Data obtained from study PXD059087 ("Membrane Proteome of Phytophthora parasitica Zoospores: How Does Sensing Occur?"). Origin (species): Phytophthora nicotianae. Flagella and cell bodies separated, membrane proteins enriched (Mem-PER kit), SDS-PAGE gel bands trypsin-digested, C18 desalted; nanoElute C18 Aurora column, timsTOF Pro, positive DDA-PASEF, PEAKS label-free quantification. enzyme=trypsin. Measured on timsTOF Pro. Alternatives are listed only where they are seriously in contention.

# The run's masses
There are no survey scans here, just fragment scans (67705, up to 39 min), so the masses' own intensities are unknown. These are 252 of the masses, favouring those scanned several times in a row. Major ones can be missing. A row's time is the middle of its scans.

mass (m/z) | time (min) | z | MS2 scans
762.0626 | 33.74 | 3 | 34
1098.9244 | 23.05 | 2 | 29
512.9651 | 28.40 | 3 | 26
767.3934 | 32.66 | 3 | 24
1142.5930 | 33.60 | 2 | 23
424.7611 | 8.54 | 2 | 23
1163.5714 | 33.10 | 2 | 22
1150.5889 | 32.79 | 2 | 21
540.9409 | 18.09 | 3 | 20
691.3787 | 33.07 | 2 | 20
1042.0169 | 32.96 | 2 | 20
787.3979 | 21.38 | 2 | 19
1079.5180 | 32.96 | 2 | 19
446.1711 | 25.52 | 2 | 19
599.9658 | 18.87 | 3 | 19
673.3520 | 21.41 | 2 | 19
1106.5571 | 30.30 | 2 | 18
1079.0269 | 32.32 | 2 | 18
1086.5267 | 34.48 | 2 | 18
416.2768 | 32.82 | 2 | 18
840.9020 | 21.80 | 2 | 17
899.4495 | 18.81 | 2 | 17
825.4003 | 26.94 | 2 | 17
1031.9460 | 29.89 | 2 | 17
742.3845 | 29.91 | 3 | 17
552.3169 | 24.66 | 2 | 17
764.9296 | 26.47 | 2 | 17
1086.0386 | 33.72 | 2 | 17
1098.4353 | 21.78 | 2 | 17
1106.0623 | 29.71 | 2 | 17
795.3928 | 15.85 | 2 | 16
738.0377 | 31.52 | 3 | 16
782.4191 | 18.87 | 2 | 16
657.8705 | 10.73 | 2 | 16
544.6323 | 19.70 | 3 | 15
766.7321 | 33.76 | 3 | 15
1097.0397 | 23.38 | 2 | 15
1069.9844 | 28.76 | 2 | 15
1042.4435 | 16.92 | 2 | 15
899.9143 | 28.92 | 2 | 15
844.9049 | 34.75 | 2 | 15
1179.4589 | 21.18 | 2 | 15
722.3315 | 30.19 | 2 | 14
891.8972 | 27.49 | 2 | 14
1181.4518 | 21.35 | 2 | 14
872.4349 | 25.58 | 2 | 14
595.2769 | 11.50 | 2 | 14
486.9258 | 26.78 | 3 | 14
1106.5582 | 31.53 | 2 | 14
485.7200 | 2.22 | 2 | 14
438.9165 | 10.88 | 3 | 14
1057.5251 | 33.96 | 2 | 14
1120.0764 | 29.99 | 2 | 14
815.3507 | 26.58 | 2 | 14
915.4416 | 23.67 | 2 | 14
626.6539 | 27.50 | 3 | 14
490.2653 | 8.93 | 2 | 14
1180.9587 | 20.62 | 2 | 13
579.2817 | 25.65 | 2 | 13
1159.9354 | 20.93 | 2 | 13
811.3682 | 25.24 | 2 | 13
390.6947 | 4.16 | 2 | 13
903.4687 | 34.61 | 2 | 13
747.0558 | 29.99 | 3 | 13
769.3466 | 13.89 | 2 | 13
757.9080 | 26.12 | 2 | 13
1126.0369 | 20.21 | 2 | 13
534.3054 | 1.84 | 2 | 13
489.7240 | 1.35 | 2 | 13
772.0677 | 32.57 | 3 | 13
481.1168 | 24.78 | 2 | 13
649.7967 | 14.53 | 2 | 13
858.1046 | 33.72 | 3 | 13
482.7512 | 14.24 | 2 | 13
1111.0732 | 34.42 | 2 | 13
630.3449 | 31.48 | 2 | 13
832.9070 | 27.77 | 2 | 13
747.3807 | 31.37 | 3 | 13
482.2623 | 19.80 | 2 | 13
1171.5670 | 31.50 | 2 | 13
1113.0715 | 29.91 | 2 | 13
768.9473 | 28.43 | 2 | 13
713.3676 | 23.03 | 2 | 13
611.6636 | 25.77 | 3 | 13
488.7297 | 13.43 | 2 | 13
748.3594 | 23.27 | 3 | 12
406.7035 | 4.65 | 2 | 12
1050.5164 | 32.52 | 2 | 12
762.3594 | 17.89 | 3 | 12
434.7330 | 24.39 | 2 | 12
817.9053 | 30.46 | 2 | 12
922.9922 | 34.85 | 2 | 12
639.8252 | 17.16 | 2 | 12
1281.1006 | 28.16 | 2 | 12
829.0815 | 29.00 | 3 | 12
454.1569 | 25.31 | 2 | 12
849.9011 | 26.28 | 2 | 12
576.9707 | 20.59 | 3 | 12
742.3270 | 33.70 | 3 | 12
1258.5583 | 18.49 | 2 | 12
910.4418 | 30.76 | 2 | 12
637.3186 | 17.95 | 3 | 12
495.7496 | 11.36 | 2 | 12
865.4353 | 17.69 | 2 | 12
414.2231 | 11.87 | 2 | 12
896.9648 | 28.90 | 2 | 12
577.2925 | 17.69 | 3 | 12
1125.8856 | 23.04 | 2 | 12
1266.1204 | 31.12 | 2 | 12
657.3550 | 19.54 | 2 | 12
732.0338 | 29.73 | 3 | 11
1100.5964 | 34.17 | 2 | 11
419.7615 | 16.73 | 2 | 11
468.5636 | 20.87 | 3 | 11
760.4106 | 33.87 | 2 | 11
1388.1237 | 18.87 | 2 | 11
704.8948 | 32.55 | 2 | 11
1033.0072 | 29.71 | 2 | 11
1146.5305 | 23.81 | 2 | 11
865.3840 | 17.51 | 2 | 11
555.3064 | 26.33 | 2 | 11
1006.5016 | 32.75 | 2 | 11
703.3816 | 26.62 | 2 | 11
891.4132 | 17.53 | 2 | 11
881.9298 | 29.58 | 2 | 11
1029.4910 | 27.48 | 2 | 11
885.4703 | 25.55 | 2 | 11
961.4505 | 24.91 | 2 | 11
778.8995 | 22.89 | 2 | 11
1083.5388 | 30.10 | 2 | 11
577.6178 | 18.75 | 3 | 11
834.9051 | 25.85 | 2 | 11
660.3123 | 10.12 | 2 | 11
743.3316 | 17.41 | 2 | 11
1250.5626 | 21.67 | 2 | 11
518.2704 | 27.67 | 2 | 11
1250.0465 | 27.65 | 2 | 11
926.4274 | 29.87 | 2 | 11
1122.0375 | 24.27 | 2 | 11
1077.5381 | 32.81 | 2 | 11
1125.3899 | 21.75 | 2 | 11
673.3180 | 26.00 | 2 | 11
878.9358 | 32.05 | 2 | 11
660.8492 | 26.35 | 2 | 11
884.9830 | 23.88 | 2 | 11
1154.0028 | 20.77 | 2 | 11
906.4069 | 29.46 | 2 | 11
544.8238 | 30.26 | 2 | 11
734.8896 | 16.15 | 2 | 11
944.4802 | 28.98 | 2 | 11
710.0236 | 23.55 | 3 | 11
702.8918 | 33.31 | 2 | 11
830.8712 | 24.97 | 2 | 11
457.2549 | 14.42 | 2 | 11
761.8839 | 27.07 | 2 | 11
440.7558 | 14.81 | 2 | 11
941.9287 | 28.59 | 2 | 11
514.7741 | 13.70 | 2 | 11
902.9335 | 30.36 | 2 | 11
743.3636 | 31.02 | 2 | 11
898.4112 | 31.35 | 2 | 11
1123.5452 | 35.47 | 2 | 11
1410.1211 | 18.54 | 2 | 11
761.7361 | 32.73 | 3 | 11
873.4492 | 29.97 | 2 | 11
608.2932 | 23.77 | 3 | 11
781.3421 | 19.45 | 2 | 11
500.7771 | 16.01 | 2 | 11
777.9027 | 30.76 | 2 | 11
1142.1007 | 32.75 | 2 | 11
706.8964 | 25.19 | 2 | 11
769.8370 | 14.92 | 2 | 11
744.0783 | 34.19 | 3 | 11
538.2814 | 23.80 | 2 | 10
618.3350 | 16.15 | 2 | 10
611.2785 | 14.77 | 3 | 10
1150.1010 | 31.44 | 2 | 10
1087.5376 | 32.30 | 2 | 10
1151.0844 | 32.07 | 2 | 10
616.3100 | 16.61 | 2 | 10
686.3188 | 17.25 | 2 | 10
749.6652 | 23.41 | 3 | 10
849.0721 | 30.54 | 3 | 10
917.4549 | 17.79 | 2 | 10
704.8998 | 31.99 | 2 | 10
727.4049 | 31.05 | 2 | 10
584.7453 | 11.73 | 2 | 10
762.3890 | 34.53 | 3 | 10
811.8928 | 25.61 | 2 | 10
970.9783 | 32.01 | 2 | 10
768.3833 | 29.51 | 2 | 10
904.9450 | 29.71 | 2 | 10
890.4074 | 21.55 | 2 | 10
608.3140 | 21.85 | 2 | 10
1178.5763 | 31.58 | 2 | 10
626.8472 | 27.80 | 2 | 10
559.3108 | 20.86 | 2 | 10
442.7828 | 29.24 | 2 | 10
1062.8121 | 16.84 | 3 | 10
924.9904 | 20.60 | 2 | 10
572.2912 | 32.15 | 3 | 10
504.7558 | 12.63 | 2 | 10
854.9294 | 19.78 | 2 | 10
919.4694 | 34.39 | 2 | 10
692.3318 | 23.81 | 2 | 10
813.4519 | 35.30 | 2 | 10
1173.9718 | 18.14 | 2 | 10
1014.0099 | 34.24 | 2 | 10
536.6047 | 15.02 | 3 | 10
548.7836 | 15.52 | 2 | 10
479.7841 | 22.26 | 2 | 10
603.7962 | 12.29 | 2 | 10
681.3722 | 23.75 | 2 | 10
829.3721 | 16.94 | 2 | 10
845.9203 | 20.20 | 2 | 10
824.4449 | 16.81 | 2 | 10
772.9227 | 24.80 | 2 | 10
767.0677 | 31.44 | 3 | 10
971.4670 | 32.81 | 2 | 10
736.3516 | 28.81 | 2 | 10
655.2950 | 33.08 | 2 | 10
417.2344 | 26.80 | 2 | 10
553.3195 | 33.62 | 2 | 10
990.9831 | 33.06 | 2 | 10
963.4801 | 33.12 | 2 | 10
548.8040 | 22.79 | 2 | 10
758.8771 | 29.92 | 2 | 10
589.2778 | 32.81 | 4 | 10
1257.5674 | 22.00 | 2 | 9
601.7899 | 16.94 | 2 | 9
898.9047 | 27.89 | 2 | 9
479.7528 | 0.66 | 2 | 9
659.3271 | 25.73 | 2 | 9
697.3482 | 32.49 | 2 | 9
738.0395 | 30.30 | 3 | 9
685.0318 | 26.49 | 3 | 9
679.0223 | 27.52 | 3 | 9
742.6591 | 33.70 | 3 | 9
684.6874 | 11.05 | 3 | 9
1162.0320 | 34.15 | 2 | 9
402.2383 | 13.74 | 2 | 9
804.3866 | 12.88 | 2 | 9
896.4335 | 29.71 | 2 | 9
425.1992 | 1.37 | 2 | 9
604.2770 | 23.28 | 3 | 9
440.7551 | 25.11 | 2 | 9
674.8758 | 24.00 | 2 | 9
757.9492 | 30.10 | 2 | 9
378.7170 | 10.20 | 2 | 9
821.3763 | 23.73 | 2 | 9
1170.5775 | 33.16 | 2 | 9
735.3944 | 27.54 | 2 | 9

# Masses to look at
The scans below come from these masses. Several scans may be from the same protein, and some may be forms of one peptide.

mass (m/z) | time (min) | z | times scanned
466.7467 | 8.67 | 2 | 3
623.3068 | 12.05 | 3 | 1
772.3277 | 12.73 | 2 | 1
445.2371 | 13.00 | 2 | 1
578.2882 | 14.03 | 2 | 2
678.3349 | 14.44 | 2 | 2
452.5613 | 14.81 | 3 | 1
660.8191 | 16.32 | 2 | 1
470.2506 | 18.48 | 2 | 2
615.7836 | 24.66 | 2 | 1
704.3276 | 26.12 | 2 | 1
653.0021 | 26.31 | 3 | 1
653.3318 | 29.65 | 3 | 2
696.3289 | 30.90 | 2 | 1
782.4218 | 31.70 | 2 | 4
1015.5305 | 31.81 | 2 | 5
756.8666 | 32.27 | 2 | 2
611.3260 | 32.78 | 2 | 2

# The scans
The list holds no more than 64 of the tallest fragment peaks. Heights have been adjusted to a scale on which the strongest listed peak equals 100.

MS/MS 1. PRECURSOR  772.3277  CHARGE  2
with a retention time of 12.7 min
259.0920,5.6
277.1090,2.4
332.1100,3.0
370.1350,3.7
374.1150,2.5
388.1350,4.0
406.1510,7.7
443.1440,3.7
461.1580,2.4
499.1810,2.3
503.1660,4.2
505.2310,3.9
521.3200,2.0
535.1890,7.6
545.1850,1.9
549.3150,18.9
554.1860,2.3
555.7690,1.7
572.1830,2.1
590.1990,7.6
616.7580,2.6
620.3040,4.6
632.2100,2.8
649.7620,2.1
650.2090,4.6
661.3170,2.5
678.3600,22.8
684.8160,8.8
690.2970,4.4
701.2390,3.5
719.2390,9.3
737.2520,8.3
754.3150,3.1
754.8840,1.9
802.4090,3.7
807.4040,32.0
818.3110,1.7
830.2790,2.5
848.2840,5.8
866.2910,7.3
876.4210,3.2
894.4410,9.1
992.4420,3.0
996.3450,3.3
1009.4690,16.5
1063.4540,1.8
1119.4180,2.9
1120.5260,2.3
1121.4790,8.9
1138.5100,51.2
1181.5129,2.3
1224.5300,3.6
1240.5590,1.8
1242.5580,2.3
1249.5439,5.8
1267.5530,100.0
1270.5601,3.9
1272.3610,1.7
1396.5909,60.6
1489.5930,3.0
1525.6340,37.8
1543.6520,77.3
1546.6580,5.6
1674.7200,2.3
Fragment assignments:
mz,ion
406.1510,y3
535.1890,y4
650.2090,y5
737.2520,y6
866.2910,y7
549.3150,b5
678.3600,b6
807.4040,b7
894.4410,b8
1009.4690,b9
505.2310,b9 2+
1138.5100,b10
1267.5530,b11
1396.5909,b12
259.0920,y2-H2O
388.1350,y3-H2O
632.2100,y5-H2O
719.2390,y6-H2O
848.2840,y7-H2O
876.4210,b8-H2O
992.4420,b9-NH3
1121.4790,b10-NH3
1249.5439,b11-H2O
690.2970,b12-NH3 2+
521.3200,a5
1543.6520,prec
332.1100,internal ESD
503.1660,internal DEEE
Peptide candidates:
* VHVNVEESDEEEE | confident
From: Sulfite oxidase (L914_19414, W2FU31)

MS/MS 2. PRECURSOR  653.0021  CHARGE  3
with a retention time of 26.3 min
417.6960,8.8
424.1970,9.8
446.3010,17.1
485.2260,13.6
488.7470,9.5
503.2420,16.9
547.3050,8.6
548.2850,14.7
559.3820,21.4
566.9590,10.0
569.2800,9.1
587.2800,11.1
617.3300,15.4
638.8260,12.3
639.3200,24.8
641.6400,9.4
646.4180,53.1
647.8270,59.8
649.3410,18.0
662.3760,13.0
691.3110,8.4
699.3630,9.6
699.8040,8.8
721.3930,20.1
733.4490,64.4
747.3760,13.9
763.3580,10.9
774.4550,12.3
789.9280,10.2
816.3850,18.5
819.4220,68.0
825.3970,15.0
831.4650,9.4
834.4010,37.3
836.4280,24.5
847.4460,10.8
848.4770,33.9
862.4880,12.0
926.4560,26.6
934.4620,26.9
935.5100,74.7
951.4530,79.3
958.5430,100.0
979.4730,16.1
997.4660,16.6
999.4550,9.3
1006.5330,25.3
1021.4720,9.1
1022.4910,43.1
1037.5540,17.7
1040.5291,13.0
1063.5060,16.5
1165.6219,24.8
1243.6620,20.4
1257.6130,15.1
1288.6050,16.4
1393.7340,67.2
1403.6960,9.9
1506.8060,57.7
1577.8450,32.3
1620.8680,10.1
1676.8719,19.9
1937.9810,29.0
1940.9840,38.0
Fragment assignments:
mz,ion
446.3010,y4
559.3820,y5
646.4180,y6
733.4490,y7
848.4770,y8
935.5100,y9
1006.5330,y10
721.3930,b7
836.4280,b8
951.4530,b9
1022.4910,b10
699.8040,b14 2+
503.2420,b10-NH3 2+
Peptide candidates:
* NGSIHLVDDASDSSIVTVK | confident
From: Sulfite oxidase (L914_19414, W2FU31)

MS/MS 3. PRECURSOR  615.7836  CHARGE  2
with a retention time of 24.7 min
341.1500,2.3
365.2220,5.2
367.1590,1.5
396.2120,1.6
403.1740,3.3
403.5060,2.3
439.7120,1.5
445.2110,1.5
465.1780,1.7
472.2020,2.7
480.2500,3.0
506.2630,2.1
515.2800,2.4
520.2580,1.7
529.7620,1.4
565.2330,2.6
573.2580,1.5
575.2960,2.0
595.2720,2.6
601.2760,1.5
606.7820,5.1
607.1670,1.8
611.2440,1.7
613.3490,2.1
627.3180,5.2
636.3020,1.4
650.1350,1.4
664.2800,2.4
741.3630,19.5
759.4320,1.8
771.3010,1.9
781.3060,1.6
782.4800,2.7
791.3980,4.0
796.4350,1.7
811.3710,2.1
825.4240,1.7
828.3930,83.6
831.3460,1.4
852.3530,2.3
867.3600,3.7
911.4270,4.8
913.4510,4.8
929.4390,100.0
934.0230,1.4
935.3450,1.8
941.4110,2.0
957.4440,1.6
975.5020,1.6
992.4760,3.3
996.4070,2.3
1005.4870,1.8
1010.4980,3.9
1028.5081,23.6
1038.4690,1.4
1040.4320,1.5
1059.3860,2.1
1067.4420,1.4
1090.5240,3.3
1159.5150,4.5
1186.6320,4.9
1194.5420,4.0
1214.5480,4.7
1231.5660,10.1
Fragment assignments:
mz,ion
365.2220,y3
480.2500,y4
627.3180,y5
741.3630,y6
828.3930,y7
929.4390,y8
1028.5081,y9
811.3710,y7-NH3
911.4270,y8-H2O
1010.4980,y9-H2O
472.2020,b5-H2O
996.4070,b9-NH3
1067.4420,b10-NH3
606.7820,prec-H2O 2+
Peptide candidates:
* SDVTSNFDFAK | confident
From: Uncharacterized protein (L914_01847, W2JQE0)

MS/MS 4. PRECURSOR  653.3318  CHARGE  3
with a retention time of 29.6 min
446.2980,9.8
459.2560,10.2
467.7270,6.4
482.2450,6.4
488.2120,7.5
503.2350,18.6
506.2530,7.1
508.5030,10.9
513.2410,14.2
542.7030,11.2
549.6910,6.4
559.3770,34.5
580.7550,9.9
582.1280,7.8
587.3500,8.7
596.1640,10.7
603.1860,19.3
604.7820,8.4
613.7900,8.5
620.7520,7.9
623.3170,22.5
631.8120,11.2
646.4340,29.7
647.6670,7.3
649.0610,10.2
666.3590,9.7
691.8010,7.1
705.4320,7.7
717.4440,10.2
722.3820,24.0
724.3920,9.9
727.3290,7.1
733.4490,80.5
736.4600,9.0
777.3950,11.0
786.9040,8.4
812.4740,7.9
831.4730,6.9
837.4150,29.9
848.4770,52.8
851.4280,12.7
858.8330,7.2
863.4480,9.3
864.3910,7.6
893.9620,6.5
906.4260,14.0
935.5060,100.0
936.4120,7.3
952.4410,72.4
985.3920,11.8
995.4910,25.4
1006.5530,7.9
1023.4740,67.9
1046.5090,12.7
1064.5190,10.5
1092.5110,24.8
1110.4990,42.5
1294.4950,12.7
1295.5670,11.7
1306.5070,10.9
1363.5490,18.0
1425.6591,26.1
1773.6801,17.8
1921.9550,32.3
Against scan 2, this peptide measures about 0.99 Da heavier. Shared peaks include scan 2's y4, y5, y7, y8, y9 and y10. Shifted by that mass: scan 2's b7 to 722.3820, b8 to 837.4150, b9 to 952.4410, b10 to 1023.4740.
Fragment assignments:
mz,ion
446.2980,y4
559.3770,y5
733.4490,y7
848.4770,y8
935.5060,y9
1006.5530,y10
623.3170,b6
722.3820,b7
837.4150,b8
952.4410,b9
1023.4740,b10
1110.4990,b11
906.4260,b18 2+
459.2560,y9-H2O 2+
503.2350,b10-H2O 2+
1092.5110,b11-H2O
691.8010,b14-NH3 2+
Peptide candidates:
* N(+0.98)GSIHLVDDASDSSIVTVK | likely
From: Sulfite oxidase (L914_19414, W2FU31), if the peptide is right

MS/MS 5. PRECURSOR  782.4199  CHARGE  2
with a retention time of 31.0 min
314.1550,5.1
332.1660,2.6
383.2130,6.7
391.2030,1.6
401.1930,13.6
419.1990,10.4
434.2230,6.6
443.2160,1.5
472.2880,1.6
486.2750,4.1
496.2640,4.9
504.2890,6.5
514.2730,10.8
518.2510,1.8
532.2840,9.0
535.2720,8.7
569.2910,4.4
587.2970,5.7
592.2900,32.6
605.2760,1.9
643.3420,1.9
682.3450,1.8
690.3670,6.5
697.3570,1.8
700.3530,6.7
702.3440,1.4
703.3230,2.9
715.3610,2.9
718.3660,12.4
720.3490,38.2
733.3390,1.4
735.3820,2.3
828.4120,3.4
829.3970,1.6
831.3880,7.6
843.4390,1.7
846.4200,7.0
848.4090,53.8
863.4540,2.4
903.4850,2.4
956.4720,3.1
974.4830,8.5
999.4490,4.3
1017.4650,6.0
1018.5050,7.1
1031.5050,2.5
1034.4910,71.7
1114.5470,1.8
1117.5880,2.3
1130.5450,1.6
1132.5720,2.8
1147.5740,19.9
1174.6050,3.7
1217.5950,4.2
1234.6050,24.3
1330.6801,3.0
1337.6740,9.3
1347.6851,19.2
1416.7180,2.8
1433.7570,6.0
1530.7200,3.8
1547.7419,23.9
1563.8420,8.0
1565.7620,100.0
Fragment assignments:
mz,ion
903.4850,y9
1018.5050,y10
1117.5880,y11
1174.6050,y12
1337.6740,y13
1132.5720,b11
700.3530,y7-NH3
643.3420,b6-H2O
1563.8420,prec
Peptide candidates:
* ILYGVDSVGLDGEVK | probable
From: EamA domain-containing protein (L914_00274, W2JVW3)
Likely also present: MSLSLWQQGTC(+57.02)VR, charge 2, m/z 783.39; its peaks: b3 332.1660, b4 419.1990, y3 434.2230, b5 532.2840, y4 535.2720, y5 592.2900, b6 718.3660, y6 720.3490, b7 846.4200, y7 848.4090, b8 974.4830, b9 1031.5050, y8 1034.4910, y9 1147.5740, y10 1234.6050

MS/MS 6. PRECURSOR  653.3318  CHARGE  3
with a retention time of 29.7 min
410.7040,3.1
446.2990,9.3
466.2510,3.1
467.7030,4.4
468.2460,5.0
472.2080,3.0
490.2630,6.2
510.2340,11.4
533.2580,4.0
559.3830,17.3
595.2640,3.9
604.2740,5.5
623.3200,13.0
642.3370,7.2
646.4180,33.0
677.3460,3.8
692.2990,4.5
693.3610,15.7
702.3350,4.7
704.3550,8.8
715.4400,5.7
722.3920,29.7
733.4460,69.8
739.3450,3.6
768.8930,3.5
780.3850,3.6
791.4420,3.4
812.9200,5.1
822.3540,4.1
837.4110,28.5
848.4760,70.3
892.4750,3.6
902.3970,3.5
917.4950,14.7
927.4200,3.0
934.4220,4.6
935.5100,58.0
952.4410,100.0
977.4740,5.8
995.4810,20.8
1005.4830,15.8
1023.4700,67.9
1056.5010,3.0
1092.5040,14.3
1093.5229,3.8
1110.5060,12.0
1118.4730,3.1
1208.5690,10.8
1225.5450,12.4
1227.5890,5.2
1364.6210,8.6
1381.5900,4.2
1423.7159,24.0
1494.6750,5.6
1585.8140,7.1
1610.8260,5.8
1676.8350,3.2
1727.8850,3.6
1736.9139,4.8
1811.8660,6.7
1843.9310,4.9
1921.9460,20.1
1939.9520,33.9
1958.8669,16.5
Against scan 2, the neutral mass is about 0.99 Da heavier. Recurring here: that scan's y4, y5, y6, y7, y8 and y9. Moved by the same mass: that scan's b7 to 722.3920, b8 to 837.4110, b9 to 952.4410, b10 to 1023.4700.
Fragment assignments:
mz,ion
446.2990,y4
559.3830,y5
646.4180,y6
733.4460,y7
848.4760,y8
935.5100,y9
1585.8140,y15
510.2340,b5
623.3200,b6
722.3920,b7
837.4110,b8
952.4410,b9
1023.4700,b10
1110.5060,b11
1225.5450,b12
1811.8660,b18
715.4400,y7-H2O
917.4950,y9-H2O
934.4220,b9-H2O
1005.4830,b10-H2O
1092.5040,b11-H2O
604.2740,b12-H2O 2+
1381.5900,b14-H2O
1494.6750,b15-H2O
995.4810,a10
Peptide candidates:
* N(+0.98)GSIHLVDDASDSSIVTVK | confident
From: Sulfite oxidase (L914_19414, W2FU31)

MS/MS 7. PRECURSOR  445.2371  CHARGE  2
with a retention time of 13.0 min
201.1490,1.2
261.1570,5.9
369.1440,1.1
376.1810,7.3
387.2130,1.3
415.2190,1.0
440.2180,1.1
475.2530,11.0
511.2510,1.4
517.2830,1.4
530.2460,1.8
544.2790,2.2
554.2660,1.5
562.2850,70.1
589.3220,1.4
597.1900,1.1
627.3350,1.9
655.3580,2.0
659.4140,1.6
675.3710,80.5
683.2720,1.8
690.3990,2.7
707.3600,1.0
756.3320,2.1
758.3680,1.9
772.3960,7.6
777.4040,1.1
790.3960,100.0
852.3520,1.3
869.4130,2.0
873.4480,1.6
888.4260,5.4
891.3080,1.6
Fragment assignments:
mz,ion
261.1570,y3
376.1810,y4
475.2530,y5
562.2850,y6
675.3710,y7
790.3960,y8
415.2190,b4
544.2790,y6-H2O
Peptide candidates:
* VDISVDGGK | confident
From: Sulfite oxidase (L914_19414, W2FU31)

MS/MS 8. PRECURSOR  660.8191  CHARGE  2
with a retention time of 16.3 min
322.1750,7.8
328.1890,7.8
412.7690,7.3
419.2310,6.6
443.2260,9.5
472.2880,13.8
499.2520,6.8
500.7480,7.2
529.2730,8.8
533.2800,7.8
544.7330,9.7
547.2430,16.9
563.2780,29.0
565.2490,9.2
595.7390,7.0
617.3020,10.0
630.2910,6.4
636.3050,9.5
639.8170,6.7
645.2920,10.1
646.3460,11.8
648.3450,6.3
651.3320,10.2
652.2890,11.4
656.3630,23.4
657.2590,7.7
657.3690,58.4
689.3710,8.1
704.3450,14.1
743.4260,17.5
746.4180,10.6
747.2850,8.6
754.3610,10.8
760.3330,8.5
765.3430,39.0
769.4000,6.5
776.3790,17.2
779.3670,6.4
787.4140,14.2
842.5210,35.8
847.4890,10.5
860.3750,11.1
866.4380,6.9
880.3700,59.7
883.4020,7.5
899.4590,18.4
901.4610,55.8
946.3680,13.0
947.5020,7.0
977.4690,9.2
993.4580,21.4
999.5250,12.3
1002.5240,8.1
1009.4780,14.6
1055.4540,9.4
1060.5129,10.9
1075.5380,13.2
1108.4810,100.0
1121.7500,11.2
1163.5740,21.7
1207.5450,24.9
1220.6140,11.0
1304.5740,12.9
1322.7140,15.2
Fragment assignments:
mz,ion
563.2780,y5
765.3430,y7
880.3700,y8
993.4580,y9
1108.4810,y10
1207.5450,y11
328.1890,b3
Peptide candidates:
* LVDIDSDTAESR | confident
From: ABC transporter F family member 3 (AM587_10015291, A0A0W8C2U0)

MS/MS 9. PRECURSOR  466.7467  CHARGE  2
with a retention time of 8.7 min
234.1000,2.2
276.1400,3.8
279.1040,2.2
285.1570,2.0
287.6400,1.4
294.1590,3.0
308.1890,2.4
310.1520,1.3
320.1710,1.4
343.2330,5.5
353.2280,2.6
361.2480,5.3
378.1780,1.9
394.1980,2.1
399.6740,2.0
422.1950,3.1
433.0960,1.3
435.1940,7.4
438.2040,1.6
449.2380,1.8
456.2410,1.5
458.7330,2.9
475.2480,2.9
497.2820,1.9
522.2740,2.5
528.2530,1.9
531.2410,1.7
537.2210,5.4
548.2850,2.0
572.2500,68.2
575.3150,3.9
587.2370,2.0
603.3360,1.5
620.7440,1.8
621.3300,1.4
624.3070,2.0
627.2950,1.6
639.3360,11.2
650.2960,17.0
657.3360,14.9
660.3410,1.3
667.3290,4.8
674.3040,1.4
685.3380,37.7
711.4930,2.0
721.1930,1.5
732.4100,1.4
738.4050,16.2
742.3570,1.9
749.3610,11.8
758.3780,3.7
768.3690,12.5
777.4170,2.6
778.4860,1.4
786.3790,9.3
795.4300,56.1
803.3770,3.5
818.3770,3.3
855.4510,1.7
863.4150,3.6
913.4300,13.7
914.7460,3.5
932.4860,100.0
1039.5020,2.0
Fragment assignments:
mz,ion
361.2480,y3
639.3360,y5
320.1710,y5 2+
738.4050,y6
795.4300,y7
294.1590,b3
572.2500,b5
685.3380,b6
786.3790,b7
343.2330,y3-H2O
621.3300,y5-H2O
777.4170,y7-H2O
276.1400,b3-H2O
667.3290,b6-H2O
768.3690,b7-H2O
657.3360,a6
932.4860,prec
Peptide candidates:
* HGVYDITK | confident
From: Sulfite oxidase (L914_19414, W2FU31)

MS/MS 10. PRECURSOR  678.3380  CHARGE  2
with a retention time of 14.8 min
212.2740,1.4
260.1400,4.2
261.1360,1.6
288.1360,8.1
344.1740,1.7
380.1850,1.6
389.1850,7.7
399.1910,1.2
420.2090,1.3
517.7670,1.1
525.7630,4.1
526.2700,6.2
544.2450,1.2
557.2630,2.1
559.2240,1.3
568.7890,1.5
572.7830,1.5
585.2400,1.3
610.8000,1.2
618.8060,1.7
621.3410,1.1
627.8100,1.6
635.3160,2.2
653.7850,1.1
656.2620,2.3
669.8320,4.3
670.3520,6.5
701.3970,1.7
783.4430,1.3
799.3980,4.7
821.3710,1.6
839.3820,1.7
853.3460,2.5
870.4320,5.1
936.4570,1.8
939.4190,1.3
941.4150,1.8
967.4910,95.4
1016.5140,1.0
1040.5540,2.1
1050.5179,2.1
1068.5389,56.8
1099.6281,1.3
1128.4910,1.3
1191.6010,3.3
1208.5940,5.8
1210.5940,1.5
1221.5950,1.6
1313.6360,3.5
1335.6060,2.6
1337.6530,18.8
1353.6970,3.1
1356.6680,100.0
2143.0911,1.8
Fragment assignments:
mz,ion
420.2090,y4
670.3520,y6
870.4320,y8
967.4910,y9
1068.5389,y10
627.8100,y11 2+
288.1360,b2
389.1850,b3
799.3980,b7
936.4570,b8
1050.5179,y10-H2O
525.7630,y10-H2O 2+
618.8060,y11-H2O 2+
260.1400,a2
399.1910,internal TPAE
Peptide candidates:
* TWTPAELHESGK | confident
From: Sulfite oxidase (L914_19414, W2FU31)

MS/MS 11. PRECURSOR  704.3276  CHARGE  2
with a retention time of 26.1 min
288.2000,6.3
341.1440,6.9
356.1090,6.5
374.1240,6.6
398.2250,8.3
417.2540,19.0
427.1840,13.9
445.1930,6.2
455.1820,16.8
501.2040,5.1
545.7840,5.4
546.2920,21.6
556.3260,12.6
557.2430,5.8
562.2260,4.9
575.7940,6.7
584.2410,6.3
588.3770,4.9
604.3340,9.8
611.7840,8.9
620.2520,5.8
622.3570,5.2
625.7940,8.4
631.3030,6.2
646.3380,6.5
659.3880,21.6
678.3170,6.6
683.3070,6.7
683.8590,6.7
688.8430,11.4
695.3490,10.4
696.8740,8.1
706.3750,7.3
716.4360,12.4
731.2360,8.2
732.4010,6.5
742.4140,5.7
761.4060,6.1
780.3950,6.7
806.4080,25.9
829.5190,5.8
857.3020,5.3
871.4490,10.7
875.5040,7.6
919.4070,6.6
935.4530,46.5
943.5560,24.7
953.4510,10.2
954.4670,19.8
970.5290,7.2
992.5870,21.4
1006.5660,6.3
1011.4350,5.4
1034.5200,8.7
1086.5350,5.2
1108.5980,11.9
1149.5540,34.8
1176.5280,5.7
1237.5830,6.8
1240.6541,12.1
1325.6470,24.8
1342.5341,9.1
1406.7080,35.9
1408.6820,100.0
Fragment assignments:
mz,ion
288.2000,y2
546.2920,y4
806.4080,y6
935.4530,y7
1034.5200,y8
1149.5540,y9
374.1240,b3
742.4140,y6-CH4SO
871.4490,y7-CH4SO
970.5290,y8-CH4SO
356.1090,b3-H2O
455.1820,b4-H2O
Peptide candidates:
* EEDVEM(+15.99)LEELR | confident
From: Sulfite oxidase (L914_19414, W2FU31)

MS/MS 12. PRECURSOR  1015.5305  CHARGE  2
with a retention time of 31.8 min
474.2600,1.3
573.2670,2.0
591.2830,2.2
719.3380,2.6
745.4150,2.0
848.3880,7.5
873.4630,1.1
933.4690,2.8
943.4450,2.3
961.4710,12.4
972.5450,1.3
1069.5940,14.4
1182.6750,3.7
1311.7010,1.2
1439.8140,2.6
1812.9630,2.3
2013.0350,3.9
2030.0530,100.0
Fragment assignments:
mz,ion
474.2600,y4
745.4150,y7
873.4630,y8
972.5450,y9
1069.5940,y10
1182.6750,y11
1311.7010,y12
591.2830,b6
719.3380,b7
848.3880,b8
961.4710,b9
933.4690,y18-NH3 2+
573.2670,b6-H2O
943.4450,b9-H2O
2030.0530,prec
Peptide candidates:
* FAGDSIQELPVQSAITEPK | probable
From: Sulfite oxidase (L914_19414, W2FU31)

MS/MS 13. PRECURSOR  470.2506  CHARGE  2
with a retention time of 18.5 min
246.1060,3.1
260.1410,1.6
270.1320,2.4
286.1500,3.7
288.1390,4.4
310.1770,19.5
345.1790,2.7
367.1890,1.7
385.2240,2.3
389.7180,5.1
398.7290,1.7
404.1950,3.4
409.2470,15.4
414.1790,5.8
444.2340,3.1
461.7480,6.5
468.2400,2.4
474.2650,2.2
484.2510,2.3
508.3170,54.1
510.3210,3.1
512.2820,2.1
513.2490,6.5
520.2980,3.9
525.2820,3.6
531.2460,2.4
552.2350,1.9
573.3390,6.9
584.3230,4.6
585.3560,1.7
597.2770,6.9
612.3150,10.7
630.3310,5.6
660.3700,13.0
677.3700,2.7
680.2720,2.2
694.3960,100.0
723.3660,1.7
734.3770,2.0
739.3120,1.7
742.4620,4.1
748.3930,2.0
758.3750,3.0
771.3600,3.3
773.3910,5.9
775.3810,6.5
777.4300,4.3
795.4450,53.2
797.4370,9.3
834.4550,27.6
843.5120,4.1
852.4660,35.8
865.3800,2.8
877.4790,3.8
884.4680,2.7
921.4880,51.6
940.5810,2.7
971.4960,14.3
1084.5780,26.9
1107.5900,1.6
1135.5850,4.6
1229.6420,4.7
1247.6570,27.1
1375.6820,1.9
Fragment assignments:
mz,ion
310.1770,y2
409.2470,y3
508.3170,y4
694.3960,y5
795.4450,y6
852.4660,y7
246.1060,b3
630.3310,b6
677.3700,y5-NH3
777.4300,y6-H2O
389.7180,y6-NH3 2+
834.4550,y7-H2O
414.1790,b4-H2O
513.2490,b5-H2O
612.3150,b6-H2O
775.3810,b7-H2O
461.7480,prec-NH3 2+
385.2240,internal WVV
Peptide candidates:
* SGTWVVYK | confident
From: Sulfite oxidase (L914_19414, W2FU31)
Likely also present: YYLSSHSVELGR, charge 3, m/z 470.91; its peaks: y5 573.3390, y6 660.3700, y8 884.4680, y9 971.4960, y10 1084.5780

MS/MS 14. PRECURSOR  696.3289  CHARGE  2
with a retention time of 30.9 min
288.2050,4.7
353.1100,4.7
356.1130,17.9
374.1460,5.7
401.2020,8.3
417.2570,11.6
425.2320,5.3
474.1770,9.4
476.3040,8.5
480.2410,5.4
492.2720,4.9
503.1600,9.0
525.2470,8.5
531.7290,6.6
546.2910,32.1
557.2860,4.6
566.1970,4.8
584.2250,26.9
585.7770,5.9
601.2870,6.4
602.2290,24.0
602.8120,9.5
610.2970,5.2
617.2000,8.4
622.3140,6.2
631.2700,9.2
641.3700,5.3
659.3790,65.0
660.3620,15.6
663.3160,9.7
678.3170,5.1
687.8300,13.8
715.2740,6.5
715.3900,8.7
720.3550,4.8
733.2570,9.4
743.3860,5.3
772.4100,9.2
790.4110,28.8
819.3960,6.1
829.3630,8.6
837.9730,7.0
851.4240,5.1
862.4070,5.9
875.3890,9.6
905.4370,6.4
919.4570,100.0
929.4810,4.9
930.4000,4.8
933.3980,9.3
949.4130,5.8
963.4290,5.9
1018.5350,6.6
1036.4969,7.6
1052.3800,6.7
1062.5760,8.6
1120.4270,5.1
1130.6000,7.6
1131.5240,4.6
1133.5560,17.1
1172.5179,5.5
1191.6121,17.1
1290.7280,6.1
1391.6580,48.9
Against scan 11, this peptide measures about 16.00 Da lighter. Shared peaks include that scan's y2 and y4. Shifted by that mass: scan 11's y6 to 790.4110, y7 to 919.4570, y8 to 1018.5350, y9 to 1133.5560.
Fragment assignments:
mz,ion
288.2050,y2
546.2910,y4
659.3790,y5
790.4110,y6
919.4570,y7
1018.5350,y8
1133.5560,y9
602.2290,b5
733.2570,b6
641.3700,y5-H2O
772.4100,y6-H2O
356.1130,b3-H2O
584.2250,b5-H2O
715.2740,b6-H2O
Peptide candidates:
* EEDVEMLEELR | confident
From: Sulfite oxidase (L914_19414, W2FU31)

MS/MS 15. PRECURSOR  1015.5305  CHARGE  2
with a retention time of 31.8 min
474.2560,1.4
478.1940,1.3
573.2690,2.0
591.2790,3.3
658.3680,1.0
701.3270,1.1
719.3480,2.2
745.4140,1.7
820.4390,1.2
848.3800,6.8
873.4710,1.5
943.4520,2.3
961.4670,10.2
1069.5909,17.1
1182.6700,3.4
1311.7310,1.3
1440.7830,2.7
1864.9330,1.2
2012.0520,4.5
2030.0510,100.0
The same precursor as scan 12 and at about the same time. Recurring here: scan 12's b7, b8, b9, y4, y7, y8, y10 and y11.
Fragment assignments:
mz,ion
474.2560,y4
658.3680,y6
745.4140,y7
873.4710,y8
1069.5909,y10
1182.6700,y11
1311.7310,y12
820.4390,y15 2+
478.1940,b5
591.2790,b6
719.3480,b7
848.3800,b8
961.4670,b9
573.2690,b6-H2O
701.3270,b7-H2O
943.4520,b9-H2O
2030.0510,prec
Peptide candidates:
* FAGDSIQELPVQSAITEPK | confident
From: Sulfite oxidase (L914_19414, W2FU31)

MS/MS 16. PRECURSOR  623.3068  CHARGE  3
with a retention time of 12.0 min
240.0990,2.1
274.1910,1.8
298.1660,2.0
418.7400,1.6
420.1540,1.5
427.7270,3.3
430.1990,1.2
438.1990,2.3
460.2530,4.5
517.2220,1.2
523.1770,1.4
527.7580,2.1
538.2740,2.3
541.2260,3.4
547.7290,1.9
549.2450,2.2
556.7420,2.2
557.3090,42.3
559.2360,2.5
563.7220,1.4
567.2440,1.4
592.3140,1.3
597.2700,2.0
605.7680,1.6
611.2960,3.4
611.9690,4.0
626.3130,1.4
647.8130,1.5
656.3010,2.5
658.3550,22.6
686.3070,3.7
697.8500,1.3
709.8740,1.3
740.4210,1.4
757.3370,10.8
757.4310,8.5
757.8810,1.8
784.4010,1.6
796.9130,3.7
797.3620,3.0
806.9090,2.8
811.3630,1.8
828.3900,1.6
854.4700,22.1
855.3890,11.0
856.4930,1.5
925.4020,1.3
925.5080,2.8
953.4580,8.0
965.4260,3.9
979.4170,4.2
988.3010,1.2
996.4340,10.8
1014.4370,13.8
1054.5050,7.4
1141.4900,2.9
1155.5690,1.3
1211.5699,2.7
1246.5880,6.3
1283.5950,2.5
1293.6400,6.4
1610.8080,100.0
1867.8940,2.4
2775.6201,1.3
Fragment assignments:
mz,ion
274.1910,y2
460.2530,y4
557.3090,y5
658.3550,y6
757.4310,y7
854.4700,y8
925.5080,y9
1155.5690,y11
1610.8080,y15
1014.4370,b9
656.3010,b12 2+
418.7400,y8-H2O 2+
697.8500,y13-H2O 2+
796.9130,y15-H2O 2+
240.0990,b2-H2O
438.1990,b4-H2O
567.2440,b5-H2O
811.3630,b7-NH3
925.4020,b8-H2O
996.4340,b9-H2O
547.7290,b10-NH3 2+
597.2700,b11-NH3 2+
Peptide candidates:
* EQPTEKDDAPVTPGEVR | confident
From: Sulfite oxidase (L914_19414, W2FU31)

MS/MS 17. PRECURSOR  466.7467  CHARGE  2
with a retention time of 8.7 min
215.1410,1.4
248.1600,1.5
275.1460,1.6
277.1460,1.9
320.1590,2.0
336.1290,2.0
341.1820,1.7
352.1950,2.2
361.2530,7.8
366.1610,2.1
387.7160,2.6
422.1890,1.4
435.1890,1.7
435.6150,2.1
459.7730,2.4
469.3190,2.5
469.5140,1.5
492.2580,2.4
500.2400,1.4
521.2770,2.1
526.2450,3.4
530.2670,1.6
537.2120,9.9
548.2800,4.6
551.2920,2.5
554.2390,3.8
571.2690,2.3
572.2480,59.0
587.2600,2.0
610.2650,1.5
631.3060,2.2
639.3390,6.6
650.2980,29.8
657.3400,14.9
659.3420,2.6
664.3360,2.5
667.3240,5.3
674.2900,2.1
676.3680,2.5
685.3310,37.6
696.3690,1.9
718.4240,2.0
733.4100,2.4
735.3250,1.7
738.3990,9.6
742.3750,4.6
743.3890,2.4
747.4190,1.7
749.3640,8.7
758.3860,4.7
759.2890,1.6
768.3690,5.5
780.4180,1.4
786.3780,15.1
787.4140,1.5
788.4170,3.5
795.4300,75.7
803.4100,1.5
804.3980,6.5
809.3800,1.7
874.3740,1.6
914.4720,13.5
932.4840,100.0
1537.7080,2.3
The same precursor as scan 9 and at about the same time. The peaks in common include that scan's b5, b6, b7, y5, y6 and y7.
Fragment assignments:
mz,ion
248.1600,y2
639.3390,y5
738.3990,y6
795.4300,y7
572.2480,b5
685.3310,b6
786.3780,b7
554.2390,b5-H2O
667.3240,b6-H2O
768.3690,b7-H2O
657.3400,a6
758.3860,a7
932.4840,prec
215.1410,internal IT
320.1590,internal GVY
435.1890,internal GVYD
Peptide candidates:
* HGVYDITK | confident
From: Sulfite oxidase (L914_19414, W2FU31)

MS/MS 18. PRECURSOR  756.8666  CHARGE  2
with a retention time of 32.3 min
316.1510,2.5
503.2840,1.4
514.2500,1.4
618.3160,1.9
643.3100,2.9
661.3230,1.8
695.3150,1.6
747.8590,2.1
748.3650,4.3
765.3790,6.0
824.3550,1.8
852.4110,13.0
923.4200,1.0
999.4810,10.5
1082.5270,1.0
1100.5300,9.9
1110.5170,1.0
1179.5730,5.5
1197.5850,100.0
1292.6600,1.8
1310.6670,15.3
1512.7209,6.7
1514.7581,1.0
Fragment assignments:
mz,ion
503.2840,y4
618.3160,y5
765.3790,y6
852.4110,y7
999.4810,y8
1100.5300,y9
1197.5850,y10
1310.6670,y11
316.1510,b3
514.2500,b5
661.3230,b6
1082.5270,y9-H2O
1179.5730,y10-H2O
1292.6600,y11-H2O
643.3100,b6-H2O
747.8590,prec-H2O 2+
1512.7209,prec
Peptide candidates:
* SDLPTFSFDEVQK | confident
From: Sulfite oxidase (L914_19414, W2FU31)

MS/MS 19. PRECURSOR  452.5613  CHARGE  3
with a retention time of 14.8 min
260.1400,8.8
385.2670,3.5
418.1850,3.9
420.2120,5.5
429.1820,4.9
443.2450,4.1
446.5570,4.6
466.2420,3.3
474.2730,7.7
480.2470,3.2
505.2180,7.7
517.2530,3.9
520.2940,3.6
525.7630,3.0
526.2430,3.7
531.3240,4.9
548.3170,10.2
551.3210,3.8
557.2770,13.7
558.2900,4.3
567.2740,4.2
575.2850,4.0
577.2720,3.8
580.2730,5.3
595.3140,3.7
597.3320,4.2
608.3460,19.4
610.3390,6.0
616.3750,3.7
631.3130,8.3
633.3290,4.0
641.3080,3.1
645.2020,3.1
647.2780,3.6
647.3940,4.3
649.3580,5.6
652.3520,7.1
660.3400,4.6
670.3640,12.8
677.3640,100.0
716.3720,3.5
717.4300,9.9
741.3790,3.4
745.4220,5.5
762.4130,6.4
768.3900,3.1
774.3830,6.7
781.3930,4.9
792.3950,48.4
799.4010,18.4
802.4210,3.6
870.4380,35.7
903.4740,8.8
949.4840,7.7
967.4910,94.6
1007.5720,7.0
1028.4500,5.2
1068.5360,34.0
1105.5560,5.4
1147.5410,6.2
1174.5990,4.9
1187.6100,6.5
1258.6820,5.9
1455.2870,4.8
Same neutral mass as scan 10, in a different charge state and at about the same time. The peaks in common include scan 10's b7, y4, y6, y8, y9 and y10.
Fragment assignments:
mz,ion
420.2120,y4
670.3640,y6
870.4380,y8
967.4910,y9
1068.5360,y10
557.2770,b5
799.4010,b7
652.3520,y6-H2O
949.4840,y9-H2O
525.7630,y10-H2O 2+
781.3930,b7-H2O
260.1400,a2
446.5570,prec-H2O 3+
Peptide candidates:
* TWTPAELHESGK | confident
From: Sulfite oxidase (L914_19414, W2FU31)

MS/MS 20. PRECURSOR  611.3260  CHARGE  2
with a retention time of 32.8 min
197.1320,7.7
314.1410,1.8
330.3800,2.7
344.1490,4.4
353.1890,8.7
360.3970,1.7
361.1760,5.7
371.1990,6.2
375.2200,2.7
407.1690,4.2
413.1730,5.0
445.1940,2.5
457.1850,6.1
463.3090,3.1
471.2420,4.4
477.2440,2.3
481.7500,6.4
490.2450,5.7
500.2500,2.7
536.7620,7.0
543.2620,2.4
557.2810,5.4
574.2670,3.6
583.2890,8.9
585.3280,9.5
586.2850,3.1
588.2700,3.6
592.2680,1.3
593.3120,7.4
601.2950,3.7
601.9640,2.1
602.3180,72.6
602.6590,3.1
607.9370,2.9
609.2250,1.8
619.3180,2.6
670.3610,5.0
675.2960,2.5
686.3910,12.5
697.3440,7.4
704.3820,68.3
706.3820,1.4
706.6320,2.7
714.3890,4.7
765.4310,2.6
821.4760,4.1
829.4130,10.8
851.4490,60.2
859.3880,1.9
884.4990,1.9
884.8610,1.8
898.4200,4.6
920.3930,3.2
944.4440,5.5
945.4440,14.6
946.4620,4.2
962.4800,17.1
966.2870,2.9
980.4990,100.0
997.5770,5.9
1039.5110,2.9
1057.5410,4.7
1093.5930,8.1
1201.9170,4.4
Fragment assignments:
mz,ion
375.2200,y3
490.2450,y4
704.3820,y6
851.4490,y7
980.4990,y8
1093.5930,y9
371.1990,b3
619.3180,b5
585.3280,y5-H2O
962.4800,y8-H2O
481.7500,y8-H2O 2+
353.1890,b3-H2O
500.2500,b4-H2O
601.2950,b5-H2O
714.3890,b6-H2O
829.4130,b7-H2O
944.4440,b8-H2O
1057.5410,b9-H2O
602.3180,prec-H2O 2+
344.1490,internal LDD
445.1940,internal TLDD
Peptide candidates:
* QIEFTLDDLK | confident
From: Sulfite oxidase (L914_19414, W2FU31)

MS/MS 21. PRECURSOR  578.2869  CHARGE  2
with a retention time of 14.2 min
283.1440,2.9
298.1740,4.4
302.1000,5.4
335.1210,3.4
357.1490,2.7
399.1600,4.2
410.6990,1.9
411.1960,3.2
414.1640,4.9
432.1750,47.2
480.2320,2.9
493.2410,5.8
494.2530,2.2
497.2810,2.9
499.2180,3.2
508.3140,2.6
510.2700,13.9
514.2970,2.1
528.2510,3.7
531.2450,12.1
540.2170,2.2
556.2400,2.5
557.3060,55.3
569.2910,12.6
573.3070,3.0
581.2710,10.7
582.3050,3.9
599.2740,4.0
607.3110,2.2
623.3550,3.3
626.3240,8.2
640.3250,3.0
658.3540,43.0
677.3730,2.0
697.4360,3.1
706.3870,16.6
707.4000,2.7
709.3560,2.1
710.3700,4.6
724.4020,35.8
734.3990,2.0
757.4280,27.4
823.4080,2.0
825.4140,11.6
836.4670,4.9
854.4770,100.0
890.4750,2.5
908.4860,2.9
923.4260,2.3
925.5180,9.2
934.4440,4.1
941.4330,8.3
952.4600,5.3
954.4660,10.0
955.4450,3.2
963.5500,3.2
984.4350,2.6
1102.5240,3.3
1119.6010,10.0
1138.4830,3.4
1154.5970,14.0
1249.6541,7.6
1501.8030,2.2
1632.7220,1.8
Compared with scan 16, the neutral mass is about 712.34 Da lighter. Recurring here: that scan's y5, y6, y7, y8 and y9. Moved by the same mass: that scan's b9 to 302.1000 (b3 here).
Fragment assignments:
mz,ion
557.3060,y5
658.3540,y6
757.4280,y7
854.4770,y8
925.5180,y9
302.1000,b3
399.1600,b4
599.2740,b6
836.4670,y8-H2O
908.4860,y9-NH3
569.2910,prec-H2O 2+
Peptide candidates:
* DDAPVTPGEVR | confident
From: Sulfite oxidase (L914_19414, W2FU31)

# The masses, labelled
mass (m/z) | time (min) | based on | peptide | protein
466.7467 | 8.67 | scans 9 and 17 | HGVYDITK | Sulfite oxidase (W2FU31)
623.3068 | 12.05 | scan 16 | EQPTEKDDAPVTPGEVR | Sulfite oxidase (W2FU31)
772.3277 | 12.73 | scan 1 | VHVNVEESDEEEE | Sulfite oxidase (W2FU31)
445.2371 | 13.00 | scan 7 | VDISVDGGK | Sulfite oxidase (W2FU31)
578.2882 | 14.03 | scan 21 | DDAPVTPGEVR | Sulfite oxidase (W2FU31)
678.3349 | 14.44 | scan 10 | TWTPAELHESGK | Sulfite oxidase (W2FU31)
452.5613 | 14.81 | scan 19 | TWTPAELHESGK | Sulfite oxidase (W2FU31)
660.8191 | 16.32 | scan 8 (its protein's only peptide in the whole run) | LVDIDSDTAESR | ABC transporter F family member 3 (A0A0W8C2U0) (rests on one peptide)
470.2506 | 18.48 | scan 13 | SGTWVVYK | Sulfite oxidase (W2FU31)
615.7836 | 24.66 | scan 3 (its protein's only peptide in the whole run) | SDVTSNFDFAK | Uncharacterized protein (W2JQE0) (rests on one peptide)
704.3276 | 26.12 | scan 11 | EEDVEM(+15.99)LEELR | Sulfite oxidase (W2FU31)
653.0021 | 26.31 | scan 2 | NGSIHLVDDASDSSIVTVK | Sulfite oxidase (W2FU31)
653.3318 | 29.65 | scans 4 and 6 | N(+0.98)GSIHLVDDASDSSIVTVK | Sulfite oxidase (W2FU31)
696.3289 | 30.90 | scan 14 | EEDVEMLEELR | Sulfite oxidase (W2FU31)
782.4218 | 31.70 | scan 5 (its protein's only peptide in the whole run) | ILYGVDSVGLDGEVK | EamA domain-containing protein (W2JVW3) (rests on one peptide)
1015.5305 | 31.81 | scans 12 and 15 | FAGDSIQELPVQSAITEPK | Sulfite oxidase (W2FU31)
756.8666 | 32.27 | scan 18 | SDLPTFSFDEVQK | Sulfite oxidase (W2FU31)
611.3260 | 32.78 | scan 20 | QIEFTLDDLK | Sulfite oxidase (W2FU31)

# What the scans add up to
- Scans 1, 2, 6, 7, 9, 10, 11, 12, 13, 14, 15, 16, 17, 18, 19, 20 and 21: 12 peptides of Sulfite oxidase (L914_19414, W2FU31). These scans cover residues 59-88, 95-110, 158-168, 245-254, 443-480, 494-514 and 575-587 of its 587 residues. Scan 4 may belong here too.